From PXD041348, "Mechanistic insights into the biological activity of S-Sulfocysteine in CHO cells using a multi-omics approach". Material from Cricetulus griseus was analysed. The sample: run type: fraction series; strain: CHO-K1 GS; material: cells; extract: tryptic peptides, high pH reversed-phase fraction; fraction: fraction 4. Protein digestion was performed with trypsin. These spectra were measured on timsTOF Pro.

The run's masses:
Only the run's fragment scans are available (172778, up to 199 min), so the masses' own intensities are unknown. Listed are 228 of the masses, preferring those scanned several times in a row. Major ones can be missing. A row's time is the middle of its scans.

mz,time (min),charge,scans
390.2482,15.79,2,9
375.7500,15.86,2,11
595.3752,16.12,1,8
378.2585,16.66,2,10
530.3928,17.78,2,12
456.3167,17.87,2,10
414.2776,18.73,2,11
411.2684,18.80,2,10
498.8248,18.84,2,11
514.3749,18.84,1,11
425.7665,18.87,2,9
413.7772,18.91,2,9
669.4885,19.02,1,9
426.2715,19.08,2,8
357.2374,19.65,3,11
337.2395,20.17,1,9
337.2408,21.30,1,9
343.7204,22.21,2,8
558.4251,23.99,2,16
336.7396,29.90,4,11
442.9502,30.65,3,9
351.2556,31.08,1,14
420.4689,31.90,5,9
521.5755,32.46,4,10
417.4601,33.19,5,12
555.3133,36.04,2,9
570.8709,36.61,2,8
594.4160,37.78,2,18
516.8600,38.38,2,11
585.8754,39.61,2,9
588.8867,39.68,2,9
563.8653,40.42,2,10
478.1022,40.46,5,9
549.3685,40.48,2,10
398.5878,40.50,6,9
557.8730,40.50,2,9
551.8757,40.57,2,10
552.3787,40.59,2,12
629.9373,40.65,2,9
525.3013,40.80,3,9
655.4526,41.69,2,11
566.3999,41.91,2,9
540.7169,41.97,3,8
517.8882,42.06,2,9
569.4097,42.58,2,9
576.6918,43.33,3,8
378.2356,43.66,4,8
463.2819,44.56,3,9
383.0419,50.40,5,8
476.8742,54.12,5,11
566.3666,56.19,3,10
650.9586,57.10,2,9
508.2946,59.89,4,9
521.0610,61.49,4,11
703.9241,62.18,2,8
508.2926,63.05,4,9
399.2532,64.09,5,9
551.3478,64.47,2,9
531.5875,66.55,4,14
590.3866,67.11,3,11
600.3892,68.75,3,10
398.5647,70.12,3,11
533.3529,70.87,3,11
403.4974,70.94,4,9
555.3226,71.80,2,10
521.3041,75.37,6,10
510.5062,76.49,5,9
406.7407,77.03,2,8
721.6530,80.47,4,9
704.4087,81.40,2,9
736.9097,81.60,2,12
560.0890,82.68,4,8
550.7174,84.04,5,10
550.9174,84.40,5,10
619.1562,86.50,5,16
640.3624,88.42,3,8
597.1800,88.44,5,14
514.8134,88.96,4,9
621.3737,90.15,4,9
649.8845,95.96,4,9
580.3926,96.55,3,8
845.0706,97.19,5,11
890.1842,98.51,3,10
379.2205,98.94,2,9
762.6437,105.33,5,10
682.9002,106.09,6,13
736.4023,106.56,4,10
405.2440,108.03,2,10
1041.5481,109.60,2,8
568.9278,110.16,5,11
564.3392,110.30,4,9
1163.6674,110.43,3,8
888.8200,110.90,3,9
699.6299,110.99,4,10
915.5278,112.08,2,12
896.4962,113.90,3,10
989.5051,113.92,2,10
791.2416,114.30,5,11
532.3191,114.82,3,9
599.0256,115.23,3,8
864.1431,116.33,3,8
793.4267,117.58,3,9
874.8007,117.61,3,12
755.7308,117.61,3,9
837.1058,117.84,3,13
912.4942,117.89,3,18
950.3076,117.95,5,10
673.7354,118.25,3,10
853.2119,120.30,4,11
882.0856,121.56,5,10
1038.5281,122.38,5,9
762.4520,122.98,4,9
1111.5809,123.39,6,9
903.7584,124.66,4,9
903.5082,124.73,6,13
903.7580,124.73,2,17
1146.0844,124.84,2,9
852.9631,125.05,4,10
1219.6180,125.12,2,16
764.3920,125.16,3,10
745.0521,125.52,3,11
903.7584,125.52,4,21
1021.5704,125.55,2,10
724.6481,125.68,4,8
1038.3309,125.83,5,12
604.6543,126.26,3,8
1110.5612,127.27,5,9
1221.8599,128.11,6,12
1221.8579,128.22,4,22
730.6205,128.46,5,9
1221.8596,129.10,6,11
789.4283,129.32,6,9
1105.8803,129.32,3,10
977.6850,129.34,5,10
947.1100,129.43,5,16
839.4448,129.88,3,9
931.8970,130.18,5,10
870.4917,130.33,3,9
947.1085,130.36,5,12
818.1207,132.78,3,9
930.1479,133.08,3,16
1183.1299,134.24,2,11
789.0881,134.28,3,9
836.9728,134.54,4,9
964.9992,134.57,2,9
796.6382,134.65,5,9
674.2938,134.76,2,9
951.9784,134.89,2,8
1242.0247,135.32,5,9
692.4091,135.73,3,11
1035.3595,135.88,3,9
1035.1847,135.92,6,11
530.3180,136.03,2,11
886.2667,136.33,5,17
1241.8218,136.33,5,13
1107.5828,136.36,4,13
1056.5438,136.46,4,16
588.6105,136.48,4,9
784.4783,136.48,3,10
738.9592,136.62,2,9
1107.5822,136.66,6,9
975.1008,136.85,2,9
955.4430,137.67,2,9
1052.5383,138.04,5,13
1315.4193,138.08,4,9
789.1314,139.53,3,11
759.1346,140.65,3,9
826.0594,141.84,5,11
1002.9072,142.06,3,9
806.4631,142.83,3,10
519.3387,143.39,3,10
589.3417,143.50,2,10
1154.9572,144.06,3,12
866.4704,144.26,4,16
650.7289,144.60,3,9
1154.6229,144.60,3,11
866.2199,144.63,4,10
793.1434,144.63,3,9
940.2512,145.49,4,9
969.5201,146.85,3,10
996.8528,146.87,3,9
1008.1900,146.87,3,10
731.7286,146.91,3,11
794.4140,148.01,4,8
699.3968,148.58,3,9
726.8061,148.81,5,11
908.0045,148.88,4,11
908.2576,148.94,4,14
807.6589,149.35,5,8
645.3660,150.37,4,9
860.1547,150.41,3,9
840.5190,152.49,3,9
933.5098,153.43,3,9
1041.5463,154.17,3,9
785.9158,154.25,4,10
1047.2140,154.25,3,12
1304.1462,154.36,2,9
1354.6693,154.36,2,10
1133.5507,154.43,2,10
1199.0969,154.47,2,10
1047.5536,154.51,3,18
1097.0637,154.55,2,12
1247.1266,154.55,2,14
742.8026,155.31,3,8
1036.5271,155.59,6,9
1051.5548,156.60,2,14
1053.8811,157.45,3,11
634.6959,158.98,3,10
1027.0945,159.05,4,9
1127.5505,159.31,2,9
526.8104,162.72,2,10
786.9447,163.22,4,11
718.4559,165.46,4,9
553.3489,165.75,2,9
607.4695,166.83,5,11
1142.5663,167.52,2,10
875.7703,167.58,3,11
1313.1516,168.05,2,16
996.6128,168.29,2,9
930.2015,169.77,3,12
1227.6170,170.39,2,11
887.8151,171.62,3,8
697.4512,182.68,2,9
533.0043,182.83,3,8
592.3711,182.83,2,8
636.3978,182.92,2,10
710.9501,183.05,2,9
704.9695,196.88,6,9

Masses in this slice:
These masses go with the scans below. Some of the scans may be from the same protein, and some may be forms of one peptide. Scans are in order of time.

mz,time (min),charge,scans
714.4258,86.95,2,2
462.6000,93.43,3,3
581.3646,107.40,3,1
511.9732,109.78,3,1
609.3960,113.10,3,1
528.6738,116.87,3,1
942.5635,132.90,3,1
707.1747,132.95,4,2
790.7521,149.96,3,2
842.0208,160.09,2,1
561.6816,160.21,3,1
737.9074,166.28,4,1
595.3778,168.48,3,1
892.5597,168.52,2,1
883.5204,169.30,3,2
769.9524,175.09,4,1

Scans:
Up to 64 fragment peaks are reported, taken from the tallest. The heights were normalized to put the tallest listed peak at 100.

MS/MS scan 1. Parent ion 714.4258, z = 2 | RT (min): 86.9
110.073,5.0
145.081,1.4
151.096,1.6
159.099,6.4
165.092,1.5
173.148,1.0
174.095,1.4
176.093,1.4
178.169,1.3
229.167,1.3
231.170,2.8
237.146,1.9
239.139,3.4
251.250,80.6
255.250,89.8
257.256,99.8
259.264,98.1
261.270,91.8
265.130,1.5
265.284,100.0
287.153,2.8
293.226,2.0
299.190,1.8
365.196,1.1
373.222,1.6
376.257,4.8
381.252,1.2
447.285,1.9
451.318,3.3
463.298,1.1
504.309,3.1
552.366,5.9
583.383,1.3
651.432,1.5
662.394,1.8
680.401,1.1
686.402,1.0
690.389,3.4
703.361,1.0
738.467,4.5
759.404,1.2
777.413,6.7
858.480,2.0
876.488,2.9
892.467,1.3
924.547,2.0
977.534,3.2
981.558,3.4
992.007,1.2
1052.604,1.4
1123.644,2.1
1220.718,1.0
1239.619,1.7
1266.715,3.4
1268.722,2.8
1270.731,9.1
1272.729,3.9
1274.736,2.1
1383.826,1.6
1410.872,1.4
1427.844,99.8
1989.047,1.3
Candidates:
1) (tmtpro)-AAGWSVTK(tmtpro): 90%
What each peak is: b2+ 447.285 | y1+ 451.318 | b3+ 504.309 | y2+ 552.366 | y3+ 651.432 | a4+ 662.394 | b4+ 690.389 | y4+ 738.467 | b5-H2O+ 759.404 | b5+ 777.413 | b6-H2O+ 858.480 | b6+ 876.488 | y5+ 924.547 | b7+ 977.534 | y6+ 981.558 | y7+ 1052.604 | precursor+ 1427.844

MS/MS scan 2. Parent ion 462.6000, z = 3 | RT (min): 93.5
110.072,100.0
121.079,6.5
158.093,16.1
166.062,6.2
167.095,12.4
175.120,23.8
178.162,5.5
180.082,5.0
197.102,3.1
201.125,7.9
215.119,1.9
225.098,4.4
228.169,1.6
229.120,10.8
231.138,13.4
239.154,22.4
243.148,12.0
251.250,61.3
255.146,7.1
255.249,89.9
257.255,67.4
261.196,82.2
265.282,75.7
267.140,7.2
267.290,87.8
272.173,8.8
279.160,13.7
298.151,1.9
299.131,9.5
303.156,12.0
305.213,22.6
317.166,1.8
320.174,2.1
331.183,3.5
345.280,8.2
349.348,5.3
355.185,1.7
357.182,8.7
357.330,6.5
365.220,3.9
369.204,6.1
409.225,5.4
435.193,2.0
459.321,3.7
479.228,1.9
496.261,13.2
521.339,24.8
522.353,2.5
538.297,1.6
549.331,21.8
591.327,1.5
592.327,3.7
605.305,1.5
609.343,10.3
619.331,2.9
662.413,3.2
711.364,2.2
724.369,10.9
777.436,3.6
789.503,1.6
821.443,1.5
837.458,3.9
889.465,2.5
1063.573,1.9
Candidates:
1) (tmtpro)-PFLDLSHPR: 99%
What each peak is: imm H 110.072 | y1-NH3+ 158.093 | y1+ 175.120 | y2-NH3+ 255.146 | y2+ 272.173 | whole tag 305.213 | y3+ 409.225 | y4-NH3+ 479.228 | y4+ 496.261 | a2+ 521.339 | b2+ 549.331 | y5-H2O+ 591.327 | y5-NH3+ 592.327 | y5+ 609.343 | b3+ 662.413 | y6+ 724.369 | b4+ 777.436 | y7+ 837.458

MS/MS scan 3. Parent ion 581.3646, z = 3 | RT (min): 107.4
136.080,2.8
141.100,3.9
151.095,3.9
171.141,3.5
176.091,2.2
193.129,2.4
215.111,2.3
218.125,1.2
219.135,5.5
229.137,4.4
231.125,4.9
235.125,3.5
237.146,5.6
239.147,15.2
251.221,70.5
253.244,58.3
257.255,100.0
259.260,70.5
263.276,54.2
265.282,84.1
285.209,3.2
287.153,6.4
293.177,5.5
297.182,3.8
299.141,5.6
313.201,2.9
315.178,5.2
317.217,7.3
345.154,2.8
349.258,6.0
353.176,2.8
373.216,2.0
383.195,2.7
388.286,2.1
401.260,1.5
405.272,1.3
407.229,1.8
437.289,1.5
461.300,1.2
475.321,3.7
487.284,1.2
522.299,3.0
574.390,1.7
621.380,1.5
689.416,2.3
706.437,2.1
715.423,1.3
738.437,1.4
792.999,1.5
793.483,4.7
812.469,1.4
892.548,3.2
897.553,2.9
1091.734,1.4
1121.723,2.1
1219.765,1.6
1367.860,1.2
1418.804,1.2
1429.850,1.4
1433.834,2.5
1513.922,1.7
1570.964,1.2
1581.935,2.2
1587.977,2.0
Candidates:
1) (tmtpro)-AVVDK(tmtpro)VFLSR: 90%
What each peak is: b2+ 475.321 | y4+ 522.299 | b3+ 574.390 | y5+ 621.380 | b4+ 689.416 | b5+ 1121.723 | b7+ 1367.860

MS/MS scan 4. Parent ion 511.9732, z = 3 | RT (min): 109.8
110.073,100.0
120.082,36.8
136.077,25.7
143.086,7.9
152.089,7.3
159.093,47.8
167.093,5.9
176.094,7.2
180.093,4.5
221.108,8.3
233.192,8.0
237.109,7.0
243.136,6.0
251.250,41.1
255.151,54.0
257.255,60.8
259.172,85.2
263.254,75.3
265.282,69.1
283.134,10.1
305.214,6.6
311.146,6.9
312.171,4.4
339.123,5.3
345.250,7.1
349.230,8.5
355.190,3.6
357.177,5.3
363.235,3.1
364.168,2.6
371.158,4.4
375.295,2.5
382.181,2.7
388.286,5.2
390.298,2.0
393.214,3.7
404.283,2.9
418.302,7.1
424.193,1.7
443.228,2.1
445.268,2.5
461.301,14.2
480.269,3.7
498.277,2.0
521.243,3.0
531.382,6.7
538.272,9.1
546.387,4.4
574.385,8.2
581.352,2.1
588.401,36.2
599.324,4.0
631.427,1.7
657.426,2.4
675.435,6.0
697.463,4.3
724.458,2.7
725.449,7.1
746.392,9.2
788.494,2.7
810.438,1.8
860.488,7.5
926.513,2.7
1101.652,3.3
Candidates:
1) (tmtpro)-VGITLFTVSHR: 99%
What each peak is: imm H 110.073 | imm F 120.082 | whole tag 305.214 | y3-NH3+ 382.181 | b1+ 404.283 | b2+ 461.301 | y4-H2O+ 480.269 | y4+ 498.277 | a3+ 546.387 | b3+ 574.385 | y5+ 599.324 | b4-H2O+ 657.426 | b4+ 675.435 | y6+ 746.392

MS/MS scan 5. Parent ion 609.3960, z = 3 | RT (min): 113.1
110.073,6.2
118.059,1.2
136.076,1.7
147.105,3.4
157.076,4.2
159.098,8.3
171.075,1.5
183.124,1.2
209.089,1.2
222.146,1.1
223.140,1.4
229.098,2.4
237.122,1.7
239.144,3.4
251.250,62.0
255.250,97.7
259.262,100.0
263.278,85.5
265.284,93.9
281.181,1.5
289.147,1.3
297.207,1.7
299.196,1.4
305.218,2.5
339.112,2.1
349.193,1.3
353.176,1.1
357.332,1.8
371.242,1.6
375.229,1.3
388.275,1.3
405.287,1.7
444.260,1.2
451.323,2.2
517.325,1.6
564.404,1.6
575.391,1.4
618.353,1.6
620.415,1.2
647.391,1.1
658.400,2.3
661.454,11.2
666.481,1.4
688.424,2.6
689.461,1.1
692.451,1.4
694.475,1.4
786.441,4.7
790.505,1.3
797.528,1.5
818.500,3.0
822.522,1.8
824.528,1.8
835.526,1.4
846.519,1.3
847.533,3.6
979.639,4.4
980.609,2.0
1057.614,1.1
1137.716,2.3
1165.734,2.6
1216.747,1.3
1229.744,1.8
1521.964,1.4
Candidates:
1) (tmtpro)-K(tmtpro)LEWPLK(tmtpro): 90%
What each peak is: y1+ 451.323 | y2+ 564.404 | y3+ 661.454 | b6++ 688.424 | y4+ 847.533 | b3+ 979.639 | a4+ 1137.716 | b4+ 1165.734

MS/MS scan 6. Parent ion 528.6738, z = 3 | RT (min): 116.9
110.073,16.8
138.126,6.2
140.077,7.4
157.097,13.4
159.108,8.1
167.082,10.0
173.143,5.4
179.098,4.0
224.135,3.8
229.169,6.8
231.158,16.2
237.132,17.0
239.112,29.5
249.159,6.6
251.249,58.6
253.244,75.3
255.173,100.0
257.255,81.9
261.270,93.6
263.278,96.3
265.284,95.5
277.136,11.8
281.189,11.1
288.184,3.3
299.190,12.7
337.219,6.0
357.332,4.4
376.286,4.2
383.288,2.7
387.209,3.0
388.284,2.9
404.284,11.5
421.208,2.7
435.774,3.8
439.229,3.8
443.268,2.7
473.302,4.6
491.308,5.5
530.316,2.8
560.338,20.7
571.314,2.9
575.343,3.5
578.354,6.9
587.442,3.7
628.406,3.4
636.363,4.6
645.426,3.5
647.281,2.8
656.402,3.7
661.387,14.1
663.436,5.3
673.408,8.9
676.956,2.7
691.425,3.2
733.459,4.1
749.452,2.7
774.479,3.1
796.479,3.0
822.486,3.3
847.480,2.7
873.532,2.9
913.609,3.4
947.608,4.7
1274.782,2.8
Candidates: not identified

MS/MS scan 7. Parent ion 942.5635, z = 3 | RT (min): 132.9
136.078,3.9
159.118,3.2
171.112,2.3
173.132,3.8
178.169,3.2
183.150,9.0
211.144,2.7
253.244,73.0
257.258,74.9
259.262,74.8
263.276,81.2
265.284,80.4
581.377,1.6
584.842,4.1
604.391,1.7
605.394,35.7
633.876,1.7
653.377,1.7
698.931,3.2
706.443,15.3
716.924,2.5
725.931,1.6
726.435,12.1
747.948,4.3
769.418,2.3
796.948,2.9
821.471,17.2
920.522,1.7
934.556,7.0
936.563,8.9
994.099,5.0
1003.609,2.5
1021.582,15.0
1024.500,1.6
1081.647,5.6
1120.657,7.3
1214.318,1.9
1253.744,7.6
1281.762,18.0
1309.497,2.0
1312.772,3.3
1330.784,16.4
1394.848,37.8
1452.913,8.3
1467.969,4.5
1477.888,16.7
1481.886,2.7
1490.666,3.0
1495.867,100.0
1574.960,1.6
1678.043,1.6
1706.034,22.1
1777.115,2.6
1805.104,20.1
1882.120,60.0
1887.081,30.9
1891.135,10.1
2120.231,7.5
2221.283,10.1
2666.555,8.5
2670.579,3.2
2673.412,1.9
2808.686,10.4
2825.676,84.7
Candidates:
1) (tmtpro)-K(tmtpro)ESQSILTPLVSLDTPGK(tmtpro): 99%
What each peak is: b5++ 584.842 | y3+ 605.394 | y4+ 706.443 | y5+ 821.471 | y6+ 934.556 | precursor-H2O+++ 936.563 | b13-H2O++ 994.099 | y7+ 1021.582 | b4+ 1081.647 | y8+ 1120.657 | b6+ 1281.762 | y10-H2O+ 1312.772 | y10+ 1330.784 | b7+ 1394.848 | b8-H2O+ 1477.888 | b9-H2O+ 1574.960 | a10+ 1678.043 | b10+ 1706.034 | a11+ 1777.115 | b11+ 1805.104 | b14+ 2120.231 | b15+ 2221.283 | precursor+ 2825.676

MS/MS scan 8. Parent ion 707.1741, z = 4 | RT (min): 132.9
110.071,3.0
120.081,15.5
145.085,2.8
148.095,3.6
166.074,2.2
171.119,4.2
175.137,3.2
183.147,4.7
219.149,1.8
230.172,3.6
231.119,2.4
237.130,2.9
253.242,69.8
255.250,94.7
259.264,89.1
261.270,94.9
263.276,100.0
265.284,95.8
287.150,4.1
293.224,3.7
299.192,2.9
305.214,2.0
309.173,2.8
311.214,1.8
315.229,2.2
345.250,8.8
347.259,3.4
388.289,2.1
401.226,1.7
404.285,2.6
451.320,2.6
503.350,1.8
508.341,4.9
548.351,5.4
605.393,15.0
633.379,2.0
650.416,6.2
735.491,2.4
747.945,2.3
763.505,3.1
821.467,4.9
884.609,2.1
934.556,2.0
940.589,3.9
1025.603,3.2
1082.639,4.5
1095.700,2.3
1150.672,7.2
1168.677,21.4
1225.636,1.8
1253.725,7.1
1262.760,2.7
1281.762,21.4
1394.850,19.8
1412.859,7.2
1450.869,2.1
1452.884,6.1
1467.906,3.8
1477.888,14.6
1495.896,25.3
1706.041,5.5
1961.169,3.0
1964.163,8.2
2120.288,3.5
Same neutral mass as scan 7, in a different charge state and at about the same time. Shared peaks include scan 7's b6+, b7+, b10+, y3+, y5+ and y6+.
Candidates:
1) (tmtpro)-K(tmtpro)ESQSILTPLVSLDTPGK(tmtpro): 99%
What each peak is: whole tag 305.214 | y1+ 451.320 | y2+ 508.341 | y3+ 605.393 | y5+ 821.467 | y6+ 934.556 | b5-H2O+ 1150.672 | b5+ 1168.677 | b6+ 1281.762 | b7+ 1394.850 | a8+ 1467.906 | b8-H2O+ 1477.888 | b8+ 1495.896 | b10+ 1706.041
Another precursor seems to contribute: (tmtpro)-VVFIFDPDK(tmtpro)K(tmtpro), charge 3, m/z 707.43; its peaks: b2+ 503.350 | b3+ 650.416 | b4+ 763.505 | b6+ 1025.603 | y4+ 1095.700

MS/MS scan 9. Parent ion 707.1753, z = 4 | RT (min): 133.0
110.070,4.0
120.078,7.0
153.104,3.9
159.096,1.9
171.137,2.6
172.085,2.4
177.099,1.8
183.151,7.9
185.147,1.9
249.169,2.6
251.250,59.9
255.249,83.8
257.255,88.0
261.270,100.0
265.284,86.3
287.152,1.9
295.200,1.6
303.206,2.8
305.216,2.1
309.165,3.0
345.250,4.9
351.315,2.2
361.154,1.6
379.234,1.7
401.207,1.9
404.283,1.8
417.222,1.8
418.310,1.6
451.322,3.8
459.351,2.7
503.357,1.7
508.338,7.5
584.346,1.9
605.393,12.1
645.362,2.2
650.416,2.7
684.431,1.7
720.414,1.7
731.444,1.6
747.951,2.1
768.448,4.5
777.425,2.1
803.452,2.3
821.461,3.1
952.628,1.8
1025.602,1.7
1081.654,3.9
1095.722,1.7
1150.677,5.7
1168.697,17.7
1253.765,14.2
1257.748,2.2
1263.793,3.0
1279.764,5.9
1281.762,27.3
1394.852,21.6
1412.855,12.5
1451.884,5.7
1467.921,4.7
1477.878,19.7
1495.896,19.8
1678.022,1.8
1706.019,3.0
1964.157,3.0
Same neutral mass as scan 7, at another charge and at about the same time. The peaks in common include that scan's b4+, b6+, b7+, b10+, y3+ and y5+.
Candidates:
1) (tmtpro)-K(tmtpro)ESQSILTPLVSLDTPGK(tmtpro): 99%
What each peak is: y3++ 303.206 | whole tag 305.216 | y1+ 451.322 | y2+ 508.338 | y3+ 605.393 | y5-H2O+ 803.452 | y5+ 821.461 | b4+ 1081.654 | b5-H2O+ 1150.677 | b5+ 1168.697 | a6+ 1253.765 | b6+ 1281.762 | b7+ 1394.852 | b8-H2O+ 1477.878 | b8+ 1495.896 | b10+ 1706.019

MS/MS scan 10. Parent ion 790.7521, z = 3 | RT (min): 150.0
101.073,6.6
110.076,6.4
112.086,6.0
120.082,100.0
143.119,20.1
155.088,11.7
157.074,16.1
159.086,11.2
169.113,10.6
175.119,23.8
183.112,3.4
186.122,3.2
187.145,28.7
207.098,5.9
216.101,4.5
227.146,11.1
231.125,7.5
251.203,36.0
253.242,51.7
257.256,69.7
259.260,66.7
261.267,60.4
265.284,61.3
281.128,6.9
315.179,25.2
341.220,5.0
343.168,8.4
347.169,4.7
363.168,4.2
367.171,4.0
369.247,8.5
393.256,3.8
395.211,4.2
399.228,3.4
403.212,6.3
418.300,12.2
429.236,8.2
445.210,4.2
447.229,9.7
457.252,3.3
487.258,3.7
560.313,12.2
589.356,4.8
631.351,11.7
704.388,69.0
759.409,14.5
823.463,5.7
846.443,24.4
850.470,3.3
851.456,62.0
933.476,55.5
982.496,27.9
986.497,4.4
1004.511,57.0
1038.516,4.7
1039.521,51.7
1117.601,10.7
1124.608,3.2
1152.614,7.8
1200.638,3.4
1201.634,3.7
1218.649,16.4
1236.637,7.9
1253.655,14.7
Candidates:
1) (tmtpro)-LGNDFMGITLASSQAISNAR: 99%
What each peak is: imm R-NH3 112.086 | imm F 120.082 | y1+ 175.119 | y3-NH3+ 343.168 | b1+ 418.300 | y4+ 447.229 | y5+ 560.313 | b3+ 589.356 | y6+ 631.351 | b4+ 704.388 | y7+ 759.409 | a5+ 823.463 | y8+ 846.443 | b5+ 851.456 | y9+ 933.476 | b6+ 982.496 | y10-H2O+ 986.497 | y10+ 1004.511 | b7+ 1039.521 | y11+ 1117.601 | a8+ 1124.608 | b8+ 1152.614 | y12-H2O+ 1200.638 | y12-NH3+ 1201.634 | y12+ 1218.649 | b9-NH3+ 1236.637 | b9+ 1253.655

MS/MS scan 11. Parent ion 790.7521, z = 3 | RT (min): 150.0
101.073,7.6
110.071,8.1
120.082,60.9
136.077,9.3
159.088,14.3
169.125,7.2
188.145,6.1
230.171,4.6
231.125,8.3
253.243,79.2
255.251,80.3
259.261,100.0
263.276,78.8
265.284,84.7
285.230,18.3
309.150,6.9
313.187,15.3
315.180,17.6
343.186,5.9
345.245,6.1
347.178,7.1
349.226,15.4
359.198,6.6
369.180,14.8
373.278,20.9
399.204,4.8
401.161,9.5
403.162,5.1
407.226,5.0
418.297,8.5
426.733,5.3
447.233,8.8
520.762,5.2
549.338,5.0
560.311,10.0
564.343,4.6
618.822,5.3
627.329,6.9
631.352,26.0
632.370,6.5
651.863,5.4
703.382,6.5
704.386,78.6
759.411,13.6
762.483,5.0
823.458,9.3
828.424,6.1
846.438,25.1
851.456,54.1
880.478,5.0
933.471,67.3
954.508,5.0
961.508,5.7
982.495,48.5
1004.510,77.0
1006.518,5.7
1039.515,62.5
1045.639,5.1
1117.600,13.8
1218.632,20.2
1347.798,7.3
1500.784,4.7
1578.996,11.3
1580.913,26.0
Same precursor as scan 10 and at about the same time. Recurring here: scan 10's y5+, y6+, y7+, y8+, y9+, y10+, y11+ and y12+.
Candidates:
1) (tmtpro)-LGNDFMGITLASSQAISNAR: 99%
What each peak is: imm F 120.082 | internal QAI 313.187 | b1+ 418.297 | y4+ 447.233 | y5+ 560.311 | y6+ 631.352 | b4+ 704.386 | y7+ 759.411 | a5+ 823.458 | y8-H2O+ 828.424 | y8+ 846.438 | b5+ 851.456 | y9+ 933.471 | b6+ 982.495 | y10+ 1004.510 | b7+ 1039.515 | y11+ 1117.600 | y12+ 1218.632

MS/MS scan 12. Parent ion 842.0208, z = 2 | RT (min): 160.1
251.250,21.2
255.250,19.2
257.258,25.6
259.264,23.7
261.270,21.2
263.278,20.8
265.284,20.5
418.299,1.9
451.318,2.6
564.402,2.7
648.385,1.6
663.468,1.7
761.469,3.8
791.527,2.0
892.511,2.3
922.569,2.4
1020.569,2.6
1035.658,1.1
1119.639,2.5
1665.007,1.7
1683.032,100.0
Candidates:
1) (tmtpro)-ITELMQVLK(tmtpro): 90%
What each peak is: b1+ 418.299 | y1+ 451.318 | y2+ 564.402 | b3+ 648.385 | y3+ 663.468 | b4+ 761.469 | y4+ 791.527 | b5+ 892.511 | y5+ 922.569 | b6+ 1020.569 | y6+ 1035.658 | b7+ 1119.639 | precursor+ 1683.032

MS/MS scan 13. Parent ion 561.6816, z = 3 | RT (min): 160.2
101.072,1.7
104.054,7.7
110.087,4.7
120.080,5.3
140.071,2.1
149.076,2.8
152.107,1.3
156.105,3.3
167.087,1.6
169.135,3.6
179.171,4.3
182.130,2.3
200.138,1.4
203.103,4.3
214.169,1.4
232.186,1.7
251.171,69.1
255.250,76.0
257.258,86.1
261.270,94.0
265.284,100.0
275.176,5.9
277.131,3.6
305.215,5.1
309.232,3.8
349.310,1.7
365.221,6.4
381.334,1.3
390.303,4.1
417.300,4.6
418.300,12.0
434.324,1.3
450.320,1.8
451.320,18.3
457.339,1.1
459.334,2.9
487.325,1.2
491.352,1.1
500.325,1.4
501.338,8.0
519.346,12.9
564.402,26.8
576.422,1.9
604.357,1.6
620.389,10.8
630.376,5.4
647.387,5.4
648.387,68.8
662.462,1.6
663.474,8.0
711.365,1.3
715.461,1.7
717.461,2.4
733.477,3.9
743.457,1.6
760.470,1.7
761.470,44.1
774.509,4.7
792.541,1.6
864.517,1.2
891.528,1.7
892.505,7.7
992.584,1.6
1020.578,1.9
Same neutral mass as scan 12, at another charge and at about the same time. Shared peaks include scan 12's b1+, b3+, b4+, b5+, b6+, y1+, y2+ and y3+.
Candidates:
1) (tmtpro)-ITELMQVLK(tmtpro): 99%
What each peak is: imm Q 101.072 | imm M 104.054 | whole tag 305.215 | a1+ 390.303 | b1+ 418.300 | y1+ 451.320 | a2+ 491.352 | b2-H2O+ 501.338 | b2+ 519.346 | y2+ 564.402 | a3+ 620.389 | b3-H2O+ 630.376 | b3+ 648.387 | y3+ 663.474 | a4+ 733.477 | b4-H2O+ 743.457 | b4+ 761.470 | y4-NH3+ 774.509 | a5+ 864.517 | b5+ 892.505 | b6+ 1020.578

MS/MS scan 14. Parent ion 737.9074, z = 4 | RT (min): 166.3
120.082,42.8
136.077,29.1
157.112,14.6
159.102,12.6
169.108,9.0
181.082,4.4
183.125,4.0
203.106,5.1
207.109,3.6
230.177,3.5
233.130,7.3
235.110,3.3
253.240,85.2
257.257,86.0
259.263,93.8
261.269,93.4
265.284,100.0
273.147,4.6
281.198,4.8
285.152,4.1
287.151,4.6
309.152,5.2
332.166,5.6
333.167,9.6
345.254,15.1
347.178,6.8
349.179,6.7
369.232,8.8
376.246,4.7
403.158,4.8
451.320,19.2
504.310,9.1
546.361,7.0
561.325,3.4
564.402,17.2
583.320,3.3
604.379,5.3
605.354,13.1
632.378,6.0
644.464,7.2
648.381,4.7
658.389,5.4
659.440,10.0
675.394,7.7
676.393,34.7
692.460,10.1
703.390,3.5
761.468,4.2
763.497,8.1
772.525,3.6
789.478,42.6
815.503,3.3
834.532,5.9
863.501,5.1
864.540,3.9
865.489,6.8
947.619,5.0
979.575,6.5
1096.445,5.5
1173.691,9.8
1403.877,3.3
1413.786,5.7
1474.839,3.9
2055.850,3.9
Candidates:
1) (tmtpro)-AQTALPYAMNSEFSSVLAAQLK(tmtpro): 99%
What each peak is: imm F 120.082 | imm Y 136.077 | b1+ 376.246 | y1+ 451.320 | b2+ 504.310 | y2+ 564.402 | b3+ 605.354 | b4-H2O+ 658.389 | b4+ 676.393 | y3+ 692.460 | y4+ 763.497 | b5+ 789.478 | y5+ 834.532 | y6+ 947.619

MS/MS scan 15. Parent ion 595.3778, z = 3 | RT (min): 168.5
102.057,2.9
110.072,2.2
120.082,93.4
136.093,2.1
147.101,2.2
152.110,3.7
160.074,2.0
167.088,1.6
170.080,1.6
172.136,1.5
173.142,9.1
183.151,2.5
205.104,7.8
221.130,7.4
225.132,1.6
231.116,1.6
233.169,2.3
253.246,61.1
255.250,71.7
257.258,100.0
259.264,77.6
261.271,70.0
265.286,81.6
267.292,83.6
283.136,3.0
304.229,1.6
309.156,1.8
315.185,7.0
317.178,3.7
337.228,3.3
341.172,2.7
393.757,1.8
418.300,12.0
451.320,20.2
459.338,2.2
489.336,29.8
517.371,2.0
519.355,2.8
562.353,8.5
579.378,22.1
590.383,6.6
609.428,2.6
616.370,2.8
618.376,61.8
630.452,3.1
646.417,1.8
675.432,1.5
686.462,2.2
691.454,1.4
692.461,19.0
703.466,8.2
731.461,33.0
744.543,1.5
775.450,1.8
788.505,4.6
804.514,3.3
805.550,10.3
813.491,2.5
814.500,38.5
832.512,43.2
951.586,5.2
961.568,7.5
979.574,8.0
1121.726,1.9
Candidates:
1) (tmtpro)-LAELTFLLQK(tmtpro): 99%
What each peak is: imm F 120.082 | b1+ 418.300 | y1+ 451.320 | b2+ 489.336 | y2-NH3+ 562.353 | y2+ 579.378 | a3+ 590.383 | b3+ 618.376 | y3-NH3+ 675.432 | y3+ 692.461 | a4+ 703.466 | b4+ 731.461 | a5+ 804.514 | y4+ 805.550 | b5-H2O+ 814.500 | b5+ 832.512 | a6+ 951.586 | b6-H2O+ 961.568 | b6+ 979.574

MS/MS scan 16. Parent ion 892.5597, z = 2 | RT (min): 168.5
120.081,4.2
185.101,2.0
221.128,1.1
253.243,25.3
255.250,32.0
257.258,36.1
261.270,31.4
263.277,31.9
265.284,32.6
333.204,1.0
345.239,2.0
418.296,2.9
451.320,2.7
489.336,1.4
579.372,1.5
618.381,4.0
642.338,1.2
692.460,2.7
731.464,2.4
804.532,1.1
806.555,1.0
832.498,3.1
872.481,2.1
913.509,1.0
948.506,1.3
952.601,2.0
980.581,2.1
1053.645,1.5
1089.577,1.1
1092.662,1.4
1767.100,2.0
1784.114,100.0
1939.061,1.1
Same neutral mass as scan 15, at another charge and at about the same time. Shared peaks include scan 15's b1+, b2+, b3+, b4+, b5+, y1+, y2+ and y3+.
Candidates:
1) (tmtpro)-LAELTFLLQK(tmtpro): 90%
What each peak is: imm F 120.081 | b1+ 418.296 | y1+ 451.320 | b2+ 489.336 | y2+ 579.372 | b3+ 618.381 | y3+ 692.460 | b4+ 731.464 | b5+ 832.498 | y5+ 952.601 | y6+ 1053.645 | b7+ 1092.662 | precursor+ 1784.114

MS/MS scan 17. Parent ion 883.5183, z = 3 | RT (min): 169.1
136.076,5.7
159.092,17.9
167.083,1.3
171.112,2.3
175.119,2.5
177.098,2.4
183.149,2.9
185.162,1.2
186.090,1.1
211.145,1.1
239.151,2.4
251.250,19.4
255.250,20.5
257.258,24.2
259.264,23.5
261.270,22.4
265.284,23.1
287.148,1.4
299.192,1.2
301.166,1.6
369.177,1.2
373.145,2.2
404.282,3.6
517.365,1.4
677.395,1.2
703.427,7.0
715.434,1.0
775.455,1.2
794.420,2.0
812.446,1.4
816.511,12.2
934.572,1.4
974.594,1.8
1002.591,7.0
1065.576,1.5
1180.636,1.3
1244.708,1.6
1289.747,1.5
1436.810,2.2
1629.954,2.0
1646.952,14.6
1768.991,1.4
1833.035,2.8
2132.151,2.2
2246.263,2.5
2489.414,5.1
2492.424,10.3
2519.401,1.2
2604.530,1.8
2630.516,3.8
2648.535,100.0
Candidates:
1) (tmtpro)-VLGELWPLFGGQLTK(tmtpro)PER: 99%
What each peak is: imm W 159.092 | y1+ 175.119 | b1+ 404.282 | b2+ 517.365 | b4+ 703.427 | y11++ 775.455 | b5+ 816.511 | y5+ 934.572 | a6+ 974.594 | b6+ 1002.591 | y9+ 1289.747 | y10+ 1436.810 | y12+ 1646.952 | y13+ 1833.035 | y16+ 2132.151 | precursor+ 2648.535

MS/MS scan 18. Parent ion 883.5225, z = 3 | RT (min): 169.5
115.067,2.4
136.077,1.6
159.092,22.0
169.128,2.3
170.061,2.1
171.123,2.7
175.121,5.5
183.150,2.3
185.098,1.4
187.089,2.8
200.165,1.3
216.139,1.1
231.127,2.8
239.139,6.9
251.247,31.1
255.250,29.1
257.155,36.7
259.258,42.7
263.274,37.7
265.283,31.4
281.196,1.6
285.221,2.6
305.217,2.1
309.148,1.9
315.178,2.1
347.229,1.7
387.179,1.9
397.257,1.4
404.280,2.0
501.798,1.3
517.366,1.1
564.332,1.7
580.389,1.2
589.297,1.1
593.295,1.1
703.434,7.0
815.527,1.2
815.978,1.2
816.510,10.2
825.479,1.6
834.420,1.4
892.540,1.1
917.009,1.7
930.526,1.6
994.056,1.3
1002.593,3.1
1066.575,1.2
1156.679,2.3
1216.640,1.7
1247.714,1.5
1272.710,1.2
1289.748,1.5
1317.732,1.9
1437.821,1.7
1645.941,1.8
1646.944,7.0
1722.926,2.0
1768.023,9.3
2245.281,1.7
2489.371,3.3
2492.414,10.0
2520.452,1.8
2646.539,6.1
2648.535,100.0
The same precursor as scan 17 and at about the same time. Shared peaks include that scan's b1+, b2+, b4+, b5+, b6+, y1+, y9+ and y12+.
Candidates:
1) (tmtpro)-VLGELWPLFGGQLTK(tmtpro)PER: 90%
What each peak is: imm W 159.092 | y1+ 175.121 | b1+ 404.280 | b2+ 517.366 | b4+ 703.434 | b5+ 816.510 | y13++ 917.009 | b6+ 1002.593 | y16++ 1066.575 | y9-NH3+ 1272.710 | y9+ 1289.748 | y12+ 1646.944 | y17+ 2245.281 | precursor+ 2648.535

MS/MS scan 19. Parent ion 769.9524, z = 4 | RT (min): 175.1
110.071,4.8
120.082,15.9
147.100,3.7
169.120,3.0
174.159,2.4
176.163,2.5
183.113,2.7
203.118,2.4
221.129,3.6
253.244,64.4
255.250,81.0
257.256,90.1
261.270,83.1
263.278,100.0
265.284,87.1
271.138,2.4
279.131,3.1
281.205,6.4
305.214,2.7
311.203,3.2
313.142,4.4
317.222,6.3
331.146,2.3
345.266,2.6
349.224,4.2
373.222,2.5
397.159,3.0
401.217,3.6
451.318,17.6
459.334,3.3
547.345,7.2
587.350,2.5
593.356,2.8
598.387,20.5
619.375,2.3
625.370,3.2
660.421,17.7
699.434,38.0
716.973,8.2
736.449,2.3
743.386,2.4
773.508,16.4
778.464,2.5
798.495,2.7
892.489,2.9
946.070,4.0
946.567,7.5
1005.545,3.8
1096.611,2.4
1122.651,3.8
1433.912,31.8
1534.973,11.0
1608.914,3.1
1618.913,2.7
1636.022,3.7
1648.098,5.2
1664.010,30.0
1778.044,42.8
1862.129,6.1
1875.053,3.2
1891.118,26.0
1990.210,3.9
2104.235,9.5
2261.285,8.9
Candidates:
1) (tmtpro)-LELLIDK(tmtpro)TENLVDSSVTFK(tmtpro): 99%
What each peak is: imm F 120.082 | whole tag 305.214 | y1+ 451.318 | b2+ 547.345 | y2+ 598.387 | b3+ 660.421 | y3+ 699.434 | b4+ 773.508 | y4+ 798.495 | b11++ 946.070 | b11++ isotope 946.567 | b7+ 1433.912 | b8+ 1534.973 | a9+ 1636.022 | b9+ 1664.010 | b10+ 1778.044 | b11+ 1891.118 | b12+ 1990.210 | b15-H2O+ 2261.285

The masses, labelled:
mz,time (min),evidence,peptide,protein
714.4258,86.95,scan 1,(tmtpro)-AAGWSVTK(tmtpro),SUN domain-containing protein 1 isoform 1 (A0A061I791)
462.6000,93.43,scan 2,(tmtpro)-PFLDLSHPR,Abcd3
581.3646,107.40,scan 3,(tmtpro)-AVVDK(tmtpro)VFLSR,Abcd3
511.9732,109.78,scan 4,(tmtpro)-VGITLFTVSHR,Abcd3
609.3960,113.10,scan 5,(tmtpro)-K(tmtpro)LEWPLK(tmtpro),Glod4
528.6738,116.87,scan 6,not assigned,-
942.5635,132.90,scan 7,(tmtpro)-K(tmtpro)ESQSILTPLVSLDTPGK(tmtpro),Glod4
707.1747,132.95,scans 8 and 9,(tmtpro)-K(tmtpro)ESQSILTPLVSLDTPGK(tmtpro),Glod4
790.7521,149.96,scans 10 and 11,(tmtpro)-LGNDFMGITLASSQAISNAR,Glod4
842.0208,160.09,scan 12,(tmtpro)-ITELMQVLK(tmtpro),Abcd3
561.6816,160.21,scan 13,(tmtpro)-ITELMQVLK(tmtpro),Abcd3
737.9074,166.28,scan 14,(tmtpro)-AQTALPYAMNSEFSSVLAAQLK(tmtpro),Vamp7
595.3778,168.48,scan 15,(tmtpro)-LAELTFLLQK(tmtpro),SUN domain-containing protein 1 isoform 1 (A0A061I791)
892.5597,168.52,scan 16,(tmtpro)-LAELTFLLQK(tmtpro),SUN domain-containing protein 1 isoform 1 (A0A061I791)
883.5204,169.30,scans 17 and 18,(tmtpro)-VLGELWPLFGGQLTK(tmtpro)PER,Abcd3
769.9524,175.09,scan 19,(tmtpro)-LELLIDK(tmtpro)TENLVDSSVTFK(tmtpro),Vamp7

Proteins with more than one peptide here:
- Scans 1, 15 and 16: 2 peptides of SUN domain-containing protein 1 isoform 1 (H671_4g13330, A0A061I791). These scans cover residues 1122-1129 and 1274-1283 of its 1679 residues.
- Scans 2, 3, 4, 12, 13, 17 and 18: 5 peptides of ATP-binding cassette sub-family D member 3 (Abcd3, A0A8C2MV85). These scans cover residues 57-66, 336-344, 391-399, 485-502 and 616-626 of its 659 residues.
- Scans 5, 7, 8, 9, 10 and 11: 3 peptides of Glyoxalase domain-containing protein 4 (Glod4, G3HTG9). These scans cover residues 82-108 and 220-237 of its 298 residues.
- Scans 14 and 19: 2 peptides of Vesicle-associated membrane protein 7 (Vamp7, G3HV80). These scans cover residues 94-115 and 154-172 of its 220 residues.